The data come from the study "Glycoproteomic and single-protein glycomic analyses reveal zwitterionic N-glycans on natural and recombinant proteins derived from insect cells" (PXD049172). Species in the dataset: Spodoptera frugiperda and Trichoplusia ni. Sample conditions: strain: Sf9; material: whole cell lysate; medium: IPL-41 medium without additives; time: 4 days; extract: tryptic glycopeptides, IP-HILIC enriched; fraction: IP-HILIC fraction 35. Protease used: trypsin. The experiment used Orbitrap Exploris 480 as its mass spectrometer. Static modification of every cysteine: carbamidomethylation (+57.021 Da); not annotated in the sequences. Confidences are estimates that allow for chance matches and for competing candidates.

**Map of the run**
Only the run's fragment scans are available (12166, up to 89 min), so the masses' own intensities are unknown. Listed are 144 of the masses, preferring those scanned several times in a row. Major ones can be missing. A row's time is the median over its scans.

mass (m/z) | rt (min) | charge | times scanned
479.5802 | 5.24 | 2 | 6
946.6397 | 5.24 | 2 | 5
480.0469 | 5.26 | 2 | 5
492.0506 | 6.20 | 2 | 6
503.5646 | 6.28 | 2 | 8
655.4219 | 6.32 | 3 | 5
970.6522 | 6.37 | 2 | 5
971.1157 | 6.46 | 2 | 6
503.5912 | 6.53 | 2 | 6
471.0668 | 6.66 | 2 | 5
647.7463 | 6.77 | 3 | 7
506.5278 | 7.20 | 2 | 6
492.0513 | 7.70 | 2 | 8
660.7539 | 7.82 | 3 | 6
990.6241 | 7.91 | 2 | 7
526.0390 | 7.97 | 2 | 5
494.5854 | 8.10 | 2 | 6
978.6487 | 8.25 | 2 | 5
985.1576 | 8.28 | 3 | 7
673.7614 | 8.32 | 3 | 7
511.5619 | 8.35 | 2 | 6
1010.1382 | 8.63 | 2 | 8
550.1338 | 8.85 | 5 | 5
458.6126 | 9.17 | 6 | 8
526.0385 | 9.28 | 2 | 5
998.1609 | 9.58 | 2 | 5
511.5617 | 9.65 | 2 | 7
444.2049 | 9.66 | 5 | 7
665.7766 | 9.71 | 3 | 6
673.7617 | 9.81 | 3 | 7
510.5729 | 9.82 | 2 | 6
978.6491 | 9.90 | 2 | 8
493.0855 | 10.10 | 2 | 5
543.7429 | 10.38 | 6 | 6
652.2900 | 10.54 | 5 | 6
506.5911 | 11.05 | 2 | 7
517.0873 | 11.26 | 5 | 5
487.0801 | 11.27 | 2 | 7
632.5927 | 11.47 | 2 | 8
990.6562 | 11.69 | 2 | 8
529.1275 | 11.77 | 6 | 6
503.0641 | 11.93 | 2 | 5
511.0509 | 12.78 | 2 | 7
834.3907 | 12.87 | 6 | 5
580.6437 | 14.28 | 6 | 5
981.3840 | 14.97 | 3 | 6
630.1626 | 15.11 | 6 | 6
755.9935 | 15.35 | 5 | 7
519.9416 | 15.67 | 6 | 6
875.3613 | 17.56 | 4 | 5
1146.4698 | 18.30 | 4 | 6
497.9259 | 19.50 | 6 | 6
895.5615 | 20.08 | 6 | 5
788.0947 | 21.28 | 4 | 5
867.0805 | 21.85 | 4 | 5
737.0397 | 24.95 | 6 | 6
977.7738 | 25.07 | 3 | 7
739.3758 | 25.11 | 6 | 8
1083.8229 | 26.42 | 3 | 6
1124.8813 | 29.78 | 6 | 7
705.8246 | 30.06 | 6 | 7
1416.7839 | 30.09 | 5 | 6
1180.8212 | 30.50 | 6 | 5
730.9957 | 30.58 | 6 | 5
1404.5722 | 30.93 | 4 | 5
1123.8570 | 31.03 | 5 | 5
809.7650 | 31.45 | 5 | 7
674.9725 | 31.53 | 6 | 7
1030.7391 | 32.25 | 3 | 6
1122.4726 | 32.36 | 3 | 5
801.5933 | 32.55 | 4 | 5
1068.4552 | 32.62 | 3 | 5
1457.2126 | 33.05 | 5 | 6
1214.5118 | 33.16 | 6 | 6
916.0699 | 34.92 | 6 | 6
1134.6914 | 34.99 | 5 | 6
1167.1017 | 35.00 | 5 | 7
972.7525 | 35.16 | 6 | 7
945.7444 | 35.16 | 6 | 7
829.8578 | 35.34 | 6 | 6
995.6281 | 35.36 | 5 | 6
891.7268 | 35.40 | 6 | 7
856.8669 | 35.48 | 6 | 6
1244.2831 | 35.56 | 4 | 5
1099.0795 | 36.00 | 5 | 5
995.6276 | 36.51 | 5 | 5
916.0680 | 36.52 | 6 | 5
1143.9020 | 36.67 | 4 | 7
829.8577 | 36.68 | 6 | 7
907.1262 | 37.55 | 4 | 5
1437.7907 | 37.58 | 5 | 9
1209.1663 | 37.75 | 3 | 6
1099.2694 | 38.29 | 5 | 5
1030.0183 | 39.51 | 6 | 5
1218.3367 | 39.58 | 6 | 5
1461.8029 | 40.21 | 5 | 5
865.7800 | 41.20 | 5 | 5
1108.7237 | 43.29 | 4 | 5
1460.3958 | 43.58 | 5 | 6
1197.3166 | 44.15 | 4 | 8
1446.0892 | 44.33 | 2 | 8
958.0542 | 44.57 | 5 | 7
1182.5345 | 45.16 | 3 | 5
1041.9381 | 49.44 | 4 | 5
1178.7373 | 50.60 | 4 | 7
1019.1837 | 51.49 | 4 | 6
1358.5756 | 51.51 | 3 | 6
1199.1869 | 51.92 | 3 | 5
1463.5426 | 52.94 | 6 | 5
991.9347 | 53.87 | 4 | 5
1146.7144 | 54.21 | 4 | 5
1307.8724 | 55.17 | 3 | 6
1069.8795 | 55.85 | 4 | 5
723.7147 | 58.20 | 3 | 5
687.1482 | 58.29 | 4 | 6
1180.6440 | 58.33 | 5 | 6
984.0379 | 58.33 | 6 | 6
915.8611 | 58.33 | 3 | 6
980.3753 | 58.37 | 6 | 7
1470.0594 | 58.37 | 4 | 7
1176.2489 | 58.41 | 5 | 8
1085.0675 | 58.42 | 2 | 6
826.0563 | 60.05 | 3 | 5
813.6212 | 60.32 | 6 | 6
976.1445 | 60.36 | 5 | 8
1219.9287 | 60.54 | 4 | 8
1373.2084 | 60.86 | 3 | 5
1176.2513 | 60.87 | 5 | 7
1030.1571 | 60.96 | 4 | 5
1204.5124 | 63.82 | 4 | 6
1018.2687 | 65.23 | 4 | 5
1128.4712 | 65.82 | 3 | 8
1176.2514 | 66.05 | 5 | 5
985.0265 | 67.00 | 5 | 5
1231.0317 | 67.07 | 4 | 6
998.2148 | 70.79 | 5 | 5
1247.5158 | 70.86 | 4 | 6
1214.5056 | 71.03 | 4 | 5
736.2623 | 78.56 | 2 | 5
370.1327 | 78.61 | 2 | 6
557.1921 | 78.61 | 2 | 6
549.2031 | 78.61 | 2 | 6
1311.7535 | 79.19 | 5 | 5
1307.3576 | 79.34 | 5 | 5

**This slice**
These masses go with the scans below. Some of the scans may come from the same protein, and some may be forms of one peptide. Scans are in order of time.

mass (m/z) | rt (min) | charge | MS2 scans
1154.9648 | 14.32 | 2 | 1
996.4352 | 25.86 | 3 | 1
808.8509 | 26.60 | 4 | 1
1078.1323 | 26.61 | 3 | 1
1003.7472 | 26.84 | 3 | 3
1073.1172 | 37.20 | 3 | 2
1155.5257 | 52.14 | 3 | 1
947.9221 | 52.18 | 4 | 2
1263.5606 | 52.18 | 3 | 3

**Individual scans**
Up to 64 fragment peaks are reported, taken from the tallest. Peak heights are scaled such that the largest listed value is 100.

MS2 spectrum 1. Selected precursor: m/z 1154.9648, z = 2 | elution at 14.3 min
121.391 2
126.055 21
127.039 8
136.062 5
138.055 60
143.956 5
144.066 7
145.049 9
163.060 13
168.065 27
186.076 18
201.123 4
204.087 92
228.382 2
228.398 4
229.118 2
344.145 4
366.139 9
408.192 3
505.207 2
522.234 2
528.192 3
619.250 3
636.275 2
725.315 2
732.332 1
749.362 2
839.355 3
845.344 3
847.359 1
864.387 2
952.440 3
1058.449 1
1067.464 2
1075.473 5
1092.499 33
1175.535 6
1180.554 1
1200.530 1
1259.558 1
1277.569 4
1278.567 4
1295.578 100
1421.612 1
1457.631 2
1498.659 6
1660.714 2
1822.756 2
Peaks accounted for: {"138.055": "oxonium HexNAc fragment", "144.066": "oxonium HexNAc fragment", "168.065": "oxonium HexNAc-2H2O", "186.076": "oxonium HexNAc-H2O", "201.123": "a2", "204.087": "oxonium HexNAc", "229.118": "b2", "344.145": "b3", "366.139": "oxonium HexHexNAc", "408.192": "y3", "505.207": "y4-NH3", "522.234": "y4", "528.192": "oxonium Hex2HexNAc", "619.250": "y5-NH3", "636.275": "y5", "732.332": "y6-NH3", "749.362": "y6", "845.344": "b7", "847.359": "y7-NH3", "864.387": "y7", "1092.499": "Y0", "1295.578": "Y1", "1498.659": "Y2", "1660.714": "Y3", "1822.756": "Y4"}
Rank 1: DIDINNCTK with an N-glycan of composition HexNAc2Hex5 (+1216.423 Da); the site is not settled
Certainty: 0.90
Source protein: SFRICE_015414 (SFRICE_015414, A0A2H1VVD7)

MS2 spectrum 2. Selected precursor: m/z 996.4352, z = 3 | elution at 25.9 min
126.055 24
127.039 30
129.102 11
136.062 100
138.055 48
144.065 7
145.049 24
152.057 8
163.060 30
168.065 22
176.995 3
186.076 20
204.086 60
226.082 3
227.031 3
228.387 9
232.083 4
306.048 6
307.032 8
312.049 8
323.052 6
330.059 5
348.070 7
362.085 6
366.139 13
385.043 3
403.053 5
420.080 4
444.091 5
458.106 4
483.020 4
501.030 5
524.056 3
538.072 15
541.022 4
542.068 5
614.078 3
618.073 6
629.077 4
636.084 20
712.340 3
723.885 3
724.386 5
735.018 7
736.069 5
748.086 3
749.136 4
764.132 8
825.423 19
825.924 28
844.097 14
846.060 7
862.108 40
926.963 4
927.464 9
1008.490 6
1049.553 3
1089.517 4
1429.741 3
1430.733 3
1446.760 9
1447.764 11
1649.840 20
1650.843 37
Peaks accounted for: none made
Rank 1: not identified

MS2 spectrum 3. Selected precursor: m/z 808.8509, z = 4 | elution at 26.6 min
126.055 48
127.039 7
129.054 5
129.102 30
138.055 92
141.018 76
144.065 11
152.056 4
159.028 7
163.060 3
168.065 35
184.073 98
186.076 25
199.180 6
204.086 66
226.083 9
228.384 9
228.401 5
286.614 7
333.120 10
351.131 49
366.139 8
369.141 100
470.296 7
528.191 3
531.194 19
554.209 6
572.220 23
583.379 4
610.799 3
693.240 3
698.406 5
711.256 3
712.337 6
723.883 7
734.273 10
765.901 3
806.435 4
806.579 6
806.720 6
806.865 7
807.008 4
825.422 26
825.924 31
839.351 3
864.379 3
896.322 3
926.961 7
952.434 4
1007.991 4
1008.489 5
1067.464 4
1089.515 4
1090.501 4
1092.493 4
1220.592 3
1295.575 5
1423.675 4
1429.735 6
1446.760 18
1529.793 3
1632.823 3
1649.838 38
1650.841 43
Peaks accounted for: none made
Rank 1: no reliable match

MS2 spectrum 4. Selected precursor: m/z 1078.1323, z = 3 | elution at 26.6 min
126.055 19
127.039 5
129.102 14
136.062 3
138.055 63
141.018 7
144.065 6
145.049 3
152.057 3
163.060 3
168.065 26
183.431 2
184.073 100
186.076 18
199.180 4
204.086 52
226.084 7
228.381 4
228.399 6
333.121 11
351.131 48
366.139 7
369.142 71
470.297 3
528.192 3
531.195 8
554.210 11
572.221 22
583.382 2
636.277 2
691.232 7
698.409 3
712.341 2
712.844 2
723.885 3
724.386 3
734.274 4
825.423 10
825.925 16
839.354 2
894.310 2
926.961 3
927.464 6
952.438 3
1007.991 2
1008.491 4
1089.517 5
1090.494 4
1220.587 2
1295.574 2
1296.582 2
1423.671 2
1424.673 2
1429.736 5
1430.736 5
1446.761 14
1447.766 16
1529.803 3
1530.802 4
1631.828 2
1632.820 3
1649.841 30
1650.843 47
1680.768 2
Peaks accounted for: none made
Rank 1: no peptide assigned

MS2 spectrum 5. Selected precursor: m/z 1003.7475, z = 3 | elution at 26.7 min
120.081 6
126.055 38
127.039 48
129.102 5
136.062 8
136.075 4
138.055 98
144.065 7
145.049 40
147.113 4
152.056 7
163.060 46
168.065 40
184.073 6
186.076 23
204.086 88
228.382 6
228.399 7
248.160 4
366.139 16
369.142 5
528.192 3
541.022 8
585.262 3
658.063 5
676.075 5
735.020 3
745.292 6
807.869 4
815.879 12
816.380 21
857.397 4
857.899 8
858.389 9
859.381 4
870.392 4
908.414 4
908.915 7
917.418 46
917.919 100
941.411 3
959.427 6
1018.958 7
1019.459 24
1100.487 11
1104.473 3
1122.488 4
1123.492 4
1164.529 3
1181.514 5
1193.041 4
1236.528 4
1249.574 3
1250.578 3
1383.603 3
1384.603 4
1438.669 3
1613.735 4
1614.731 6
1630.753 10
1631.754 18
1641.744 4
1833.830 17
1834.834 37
Peaks accounted for: {"120.081": "F immonium", "129.102": "y1-H2O", "136.075": "Y immonium", "138.055": "oxonium HexNAc fragment", "144.065": "oxonium HexNAc fragment", "147.113": "y1", "168.065": "oxonium HexNAc-2H2O", "186.076": "oxonium HexNAc-H2O", "204.086": "oxonium HexNAc", "248.160": "y2", "366.139": "oxonium HexHexNAc", "528.192": "oxonium Hex2HexNAc", "585.262": "b6", "745.292": "b7", "815.879": "Y0(2+)", "816.380": "Y0(2+) isotope", "917.418": "Y1(2+)", "941.411": "b9-H2O", "959.427": "b9", "1018.958": "Y2(2+)", "1104.473": "b10-H2O", "1122.488": "b10", "1123.492": "b10 isotope", "1236.528": "b11", "1383.603": "b12", "1384.603": "b12 isotope", "1630.753": "Y0", "1631.754": "Y0 isotope", "1833.830": "Y1", "1834.834": "Y1 isotope"}
Rank 1: TSTASHCLTYN[Glycan:HexNAc2Hex6]FTK
Certainty: 0.90
Source protein: SFRICE_010676 (SFRICE_010676, A0A2H1VNR8)

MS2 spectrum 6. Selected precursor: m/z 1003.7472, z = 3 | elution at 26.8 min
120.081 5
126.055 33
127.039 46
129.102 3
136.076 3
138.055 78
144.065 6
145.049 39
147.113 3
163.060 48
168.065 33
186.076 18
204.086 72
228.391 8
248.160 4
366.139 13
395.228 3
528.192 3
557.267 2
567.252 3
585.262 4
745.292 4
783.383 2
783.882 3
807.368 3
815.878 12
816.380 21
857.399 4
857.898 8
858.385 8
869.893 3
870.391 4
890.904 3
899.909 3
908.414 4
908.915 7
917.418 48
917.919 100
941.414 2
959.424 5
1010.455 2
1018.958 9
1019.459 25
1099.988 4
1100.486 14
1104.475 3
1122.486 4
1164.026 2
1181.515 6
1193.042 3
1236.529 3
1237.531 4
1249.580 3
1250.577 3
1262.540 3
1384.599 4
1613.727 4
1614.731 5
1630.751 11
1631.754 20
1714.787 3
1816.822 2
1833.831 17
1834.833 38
Peaks accounted for: {"120.081": "F immonium", "129.102": "y1-H2O", "136.076": "Y immonium", "138.055": "oxonium HexNAc fragment", "144.065": "oxonium HexNAc fragment", "147.113": "y1", "168.065": "oxonium HexNAc-2H2O", "186.076": "oxonium HexNAc-H2O", "204.086": "oxonium HexNAc", "248.160": "y2", "366.139": "oxonium HexHexNAc", "395.228": "y3", "528.192": "oxonium Hex2HexNAc", "557.267": "a6", "567.252": "b6-H2O", "585.262": "b6", "745.292": "b7", "815.878": "Y0(2+)", "816.380": "Y0(2+) isotope", "917.418": "Y1(2+)", "917.919": "Y1(2+) isotope", "941.414": "b9-H2O", "959.424": "b9", "1018.958": "Y2(2+)", "1099.988": "Y3(2+)", "1104.475": "b10-H2O", "1122.486": "b10", "1236.529": "b11", "1237.531": "b11 isotope", "1630.751": "Y0", "1631.754": "Y0 isotope", "1833.831": "Y1"}
Rank 1: TSTASHCLTYN[Glycan:HexNAc2Hex6]FTK
Certainty: 0.90
Source protein: SFRICE_010676 (SFRICE_010676, A0A2H1VNR8)

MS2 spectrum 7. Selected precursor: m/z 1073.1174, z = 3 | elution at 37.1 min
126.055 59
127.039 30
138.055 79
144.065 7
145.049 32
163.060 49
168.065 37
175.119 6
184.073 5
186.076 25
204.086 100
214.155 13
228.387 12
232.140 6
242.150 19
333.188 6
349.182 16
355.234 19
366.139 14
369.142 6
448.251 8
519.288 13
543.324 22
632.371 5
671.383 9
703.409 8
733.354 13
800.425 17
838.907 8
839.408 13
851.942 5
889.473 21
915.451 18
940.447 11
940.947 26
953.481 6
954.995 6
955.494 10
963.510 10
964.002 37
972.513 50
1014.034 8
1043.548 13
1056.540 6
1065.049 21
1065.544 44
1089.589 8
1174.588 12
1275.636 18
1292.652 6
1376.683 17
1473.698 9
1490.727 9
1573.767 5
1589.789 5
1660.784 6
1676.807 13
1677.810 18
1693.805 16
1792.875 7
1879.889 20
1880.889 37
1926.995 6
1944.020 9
Peaks accounted for: {"138.055": "oxonium HexNAc fragment", "144.065": "oxonium HexNAc fragment", "168.065": "oxonium HexNAc-2H2O", "175.119": "y1", "186.076": "oxonium HexNAc-H2O", "204.086": "oxonium HexNAc", "349.182": "y3", "355.234": "internal ALAV", "366.139": "oxonium HexHexNAc", "369.142": "b4-NH3", "448.251": "y4", "519.288": "y5", "632.371": "y6", "703.409": "y7", "838.907": "Y0(2+)", "839.408": "Y0(2+) isotope", "889.473": "y9", "940.447": "Y1(2+)", "1089.589": "y11", "1676.807": "Y0", "1677.810": "Y0 isotope", "1879.889": "Y1", "1880.889": "Y1 isotope"}
Rank 1: VGN[Glycan:HexNAc2Hex7]DSDSLGEALAVSSR
Certainty: 0.90
Source protein: Pickpocket protein 28 isoform X1 (LOC118271745, A0A9R0DMM2)

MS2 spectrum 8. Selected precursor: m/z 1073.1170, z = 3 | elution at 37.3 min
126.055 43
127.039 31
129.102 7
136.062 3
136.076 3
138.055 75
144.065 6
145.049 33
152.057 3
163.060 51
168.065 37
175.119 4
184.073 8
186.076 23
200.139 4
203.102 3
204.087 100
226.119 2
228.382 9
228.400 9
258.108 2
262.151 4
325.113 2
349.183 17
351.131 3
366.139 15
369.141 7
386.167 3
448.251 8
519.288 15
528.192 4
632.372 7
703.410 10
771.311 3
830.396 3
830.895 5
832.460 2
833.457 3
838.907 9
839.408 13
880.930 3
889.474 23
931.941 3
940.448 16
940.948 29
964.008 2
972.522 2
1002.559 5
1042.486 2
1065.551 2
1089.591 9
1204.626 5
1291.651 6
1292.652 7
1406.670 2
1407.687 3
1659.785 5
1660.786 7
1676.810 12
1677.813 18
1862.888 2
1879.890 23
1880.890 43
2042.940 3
Peaks accounted for: {"129.102": "a2", "138.055": "oxonium HexNAc fragment", "144.065": "oxonium HexNAc fragment", "168.065": "oxonium HexNAc-2H2O", "175.119": "y1", "186.076": "oxonium HexNAc-H2O", "204.087": "oxonium HexNAc", "258.108": "internal GEA", "262.151": "y2", "349.183": "y3", "366.139": "oxonium HexHexNAc", "369.141": "b4-NH3", "386.167": "b4", "448.251": "y4", "519.288": "y5", "528.192": "oxonium Hex2HexNAc", "632.372": "y6", "703.410": "y7", "771.311": "b8-NH3", "832.460": "y8", "833.457": "y8 isotope", "838.907": "Y0(2+)", "839.408": "Y0(2+) isotope", "889.474": "y9", "940.448": "Y1(2+)", "940.948": "Y1(2+) isotope", "1002.559": "y10", "1089.591": "y11", "1204.626": "y12", "1291.651": "y13", "1292.652": "y13 isotope", "1406.670": "y14", "1676.810": "Y0", "1677.813": "Y0 isotope", "1879.890": "Y1", "1880.890": "Y1 isotope"}
Rank 1: VGN[Glycan:HexNAc2Hex7]DSDSLGEALAVSSR
Certainty: 0.90
Source protein: Pickpocket protein 28 isoform X1 (LOC118271745, A0A9R0DMM2)

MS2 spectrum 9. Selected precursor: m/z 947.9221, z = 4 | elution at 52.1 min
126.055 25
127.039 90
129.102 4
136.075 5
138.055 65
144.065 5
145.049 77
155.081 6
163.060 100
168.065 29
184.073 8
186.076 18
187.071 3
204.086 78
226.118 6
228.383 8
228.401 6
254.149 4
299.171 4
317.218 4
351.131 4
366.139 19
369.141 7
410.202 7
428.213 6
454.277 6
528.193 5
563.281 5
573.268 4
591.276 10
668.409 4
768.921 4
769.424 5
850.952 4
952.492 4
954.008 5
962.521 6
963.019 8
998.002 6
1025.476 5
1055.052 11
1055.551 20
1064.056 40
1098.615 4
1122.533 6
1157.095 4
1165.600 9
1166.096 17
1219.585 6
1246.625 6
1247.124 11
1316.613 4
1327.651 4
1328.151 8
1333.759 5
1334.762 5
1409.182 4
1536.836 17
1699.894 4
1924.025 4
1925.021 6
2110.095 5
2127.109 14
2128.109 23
Peaks accounted for: {"129.102": "y1-H2O", "136.075": "Y immonium", "138.055": "oxonium HexNAc fragment", "144.065": "oxonium HexNAc fragment", "168.065": "oxonium HexNAc-2H2O", "186.076": "oxonium HexNAc-H2O", "187.071": "b2", "204.086": "oxonium HexNAc", "299.171": "internal GIQ", "317.218": "y3", "366.139": "oxonium HexHexNAc", "410.202": "b4-H2O", "428.213": "b4", "454.277": "y4", "528.193": "oxonium Hex2HexNAc", "563.281": "a5", "573.268": "b5-H2O", "591.276": "b5", "668.409": "y6", "962.521": "Y0(2+)", "963.019": "Y0(2+) isotope", "1064.056": "Y1(2+)", "1165.600": "Y2(2+)", "1166.096": "Y2(2+) isotope", "1246.625": "Y3(2+)", "1247.124": "Y3(2+) isotope", "1327.651": "Y4(2+)", "1328.151": "Y4(2+) isotope", "1333.759": "y12", "1334.762": "y12 isotope", "1924.025": "Y0", "1925.021": "Y0 isotope", "2127.109": "Y1", "2128.109": "Y1 isotope"}
Rank 1: EGIQYPNQVN[Glycan:HexNAc2Hex9]LTLHLGK
Certainty: 0.90
Source protein: Laminin subunit gamma-1 (LOC118261874, A0A9R0CTG2)

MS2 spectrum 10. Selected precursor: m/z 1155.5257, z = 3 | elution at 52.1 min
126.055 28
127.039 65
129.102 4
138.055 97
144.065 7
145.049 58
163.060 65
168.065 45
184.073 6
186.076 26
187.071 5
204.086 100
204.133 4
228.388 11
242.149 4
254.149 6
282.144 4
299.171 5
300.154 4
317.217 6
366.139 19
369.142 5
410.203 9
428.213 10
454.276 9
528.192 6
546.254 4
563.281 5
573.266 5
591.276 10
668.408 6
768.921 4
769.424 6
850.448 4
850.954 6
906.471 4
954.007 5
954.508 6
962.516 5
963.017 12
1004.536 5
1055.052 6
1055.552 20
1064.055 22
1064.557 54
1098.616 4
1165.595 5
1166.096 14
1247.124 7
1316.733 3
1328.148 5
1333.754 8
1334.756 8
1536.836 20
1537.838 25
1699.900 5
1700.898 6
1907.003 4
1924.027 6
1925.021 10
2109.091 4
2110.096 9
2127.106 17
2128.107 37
Peaks accounted for: {"129.102": "y1-H2O", "138.055": "oxonium HexNAc fragment", "144.065": "oxonium HexNAc fragment", "168.065": "oxonium HexNAc-2H2O", "186.076": "oxonium HexNAc-H2O", "187.071": "b2", "204.086": "oxonium HexNAc", "204.133": "y2", "242.149": "internal IQ", "282.144": "b3-H2O", "299.171": "internal GIQ", "300.154": "b3", "317.217": "y3", "366.139": "oxonium HexHexNAc", "410.203": "b4-H2O", "428.213": "b4", "454.276": "y4", "528.192": "oxonium Hex2HexNAc", "563.281": "a5", "573.266": "b5-H2O", "591.276": "b5", "668.408": "y6", "962.516": "Y0(2+)", "1064.055": "Y1(2+)", "1064.557": "Y1(2+) isotope", "1165.595": "Y2(2+)", "1316.733": "y12-NH3", "1333.754": "y12", "1334.756": "y12 isotope", "1924.027": "Y0", "1925.021": "Y0 isotope", "2127.106": "Y1", "2128.107": "Y1 isotope"}
Rank 1: EGIQYPNQVN[Glycan:HexNAc2Hex7]LTLHLGK
Certainty: 0.90
Source protein: Laminin subunit gamma-1 (LOC118261874, A0A9R0CTG2)

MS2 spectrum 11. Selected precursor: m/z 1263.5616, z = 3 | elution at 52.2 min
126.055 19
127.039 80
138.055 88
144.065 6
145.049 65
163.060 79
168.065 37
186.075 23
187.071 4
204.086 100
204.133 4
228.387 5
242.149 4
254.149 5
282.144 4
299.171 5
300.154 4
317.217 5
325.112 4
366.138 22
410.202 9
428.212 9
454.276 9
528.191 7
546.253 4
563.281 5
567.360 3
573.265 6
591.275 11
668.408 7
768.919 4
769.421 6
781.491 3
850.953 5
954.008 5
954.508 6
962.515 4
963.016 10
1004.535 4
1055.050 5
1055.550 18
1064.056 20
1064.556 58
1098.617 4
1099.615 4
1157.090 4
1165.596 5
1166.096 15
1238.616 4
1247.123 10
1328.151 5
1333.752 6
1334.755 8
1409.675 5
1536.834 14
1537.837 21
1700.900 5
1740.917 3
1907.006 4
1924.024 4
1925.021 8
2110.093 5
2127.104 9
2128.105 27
Peaks accounted for: {"138.055": "oxonium HexNAc fragment", "144.065": "oxonium HexNAc fragment", "168.065": "oxonium HexNAc-2H2O", "186.075": "oxonium HexNAc-H2O", "187.071": "b2", "204.086": "oxonium HexNAc", "204.133": "y2", "242.149": "internal IQ", "282.144": "b3-H2O", "299.171": "internal GIQ", "300.154": "b3", "317.217": "y3", "366.138": "oxonium HexHexNAc", "410.202": "b4-H2O", "428.212": "b4", "454.276": "y4", "528.191": "oxonium Hex2HexNAc", "563.281": "a5", "567.360": "y5", "573.265": "b5-H2O", "591.275": "b5", "668.408": "y6", "781.491": "y7", "962.515": "Y0(2+)", "963.016": "Y0(2+) isotope", "1064.056": "Y1(2+)", "1165.596": "Y2(2+)", "1238.616": "b11-H2O", "1333.752": "y12", "1334.755": "y12 isotope", "1924.024": "Y0", "1925.021": "Y0 isotope", "2127.104": "Y1"}
Rank 1: EGIQYPNQVN[Glycan:HexNAc2Hex9]LTLHLGK
Certainty: 0.90
Source protein: Laminin subunit gamma-1 (LOC118261874, A0A9R0CTG2)

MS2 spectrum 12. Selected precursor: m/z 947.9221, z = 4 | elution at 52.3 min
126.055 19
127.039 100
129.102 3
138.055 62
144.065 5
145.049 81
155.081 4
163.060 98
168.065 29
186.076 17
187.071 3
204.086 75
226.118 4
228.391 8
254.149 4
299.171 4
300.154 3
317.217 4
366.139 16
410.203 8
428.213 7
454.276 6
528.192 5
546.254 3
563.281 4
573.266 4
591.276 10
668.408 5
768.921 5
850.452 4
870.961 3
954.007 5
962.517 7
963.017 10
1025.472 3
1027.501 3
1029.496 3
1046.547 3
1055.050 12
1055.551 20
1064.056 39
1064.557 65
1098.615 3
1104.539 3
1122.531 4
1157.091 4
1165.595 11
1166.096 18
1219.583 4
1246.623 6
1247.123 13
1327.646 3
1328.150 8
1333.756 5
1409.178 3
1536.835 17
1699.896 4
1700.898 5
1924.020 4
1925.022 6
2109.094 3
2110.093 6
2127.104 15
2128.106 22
Peaks accounted for: {"129.102": "y1-H2O", "138.055": "oxonium HexNAc fragment", "144.065": "oxonium HexNAc fragment", "168.065": "oxonium HexNAc-2H2O", "186.076": "oxonium HexNAc-H2O", "187.071": "b2", "204.086": "oxonium HexNAc", "299.171": "internal GIQ", "300.154": "b3", "317.217": "y3", "366.139": "oxonium HexHexNAc", "410.203": "b4-H2O", "428.213": "b4", "454.276": "y4", "528.192": "oxonium Hex2HexNAc", "563.281": "a5", "573.266": "b5-H2O", "591.276": "b5", "668.408": "y6", "962.517": "Y0(2+)", "963.017": "Y0(2+) isotope", "1029.496": "b9", "1064.056": "Y1(2+)", "1064.557": "Y1(2+) isotope", "1165.595": "Y2(2+)", "1166.096": "Y2(2+) isotope", "1246.623": "Y3(2+)", "1247.123": "Y3(2+) isotope", "1327.646": "Y4(2+)", "1328.150": "Y4(2+) isotope", "1333.756": "y12", "1924.020": "Y0", "1925.022": "Y0 isotope", "2127.104": "Y1", "2128.106": "Y1 isotope"}
Rank 1: EGIQYPNQVN[Glycan:HexNAc2Hex9]LTLHLGK
Certainty: 0.90
Source protein: Laminin subunit gamma-1 (LOC118261874, A0A9R0CTG2)

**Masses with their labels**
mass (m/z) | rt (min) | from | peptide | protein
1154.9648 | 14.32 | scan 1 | DIDINNCTK with an N-glycan of composition HexNAc2Hex5 (+1216.423 Da); the site is not settled | SFRICE_015414 (A0A2H1VVD7)
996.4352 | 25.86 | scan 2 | unknown | -
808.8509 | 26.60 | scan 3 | unknown | -
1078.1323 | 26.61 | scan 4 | unknown | -
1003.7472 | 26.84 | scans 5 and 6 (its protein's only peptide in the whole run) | TSTASHCLTYN[Glycan:HexNAc2Hex6]FTK | SFRICE_010676 (A0A2H1VNR8) (rests on one peptide)
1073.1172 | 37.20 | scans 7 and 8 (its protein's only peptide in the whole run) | VGN[Glycan:HexNAc2Hex7]DSDSLGEALAVSSR | Pickpocket protein 28 isoform X1 (A0A9R0DMM2) (rests on one peptide)
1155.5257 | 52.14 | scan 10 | EGIQYPNQVN[Glycan:HexNAc2Hex7]LTLHLGK | Laminin subunit gamma-1 (A0A9R0CTG2)
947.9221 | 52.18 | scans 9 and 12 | EGIQYPNQVN[Glycan:HexNAc2Hex9]LTLHLGK | Laminin subunit gamma-1 (A0A9R0CTG2)
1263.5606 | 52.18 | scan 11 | EGIQYPNQVN[Glycan:HexNAc2Hex9]LTLHLGK | Laminin subunit gamma-1 (A0A9R0CTG2)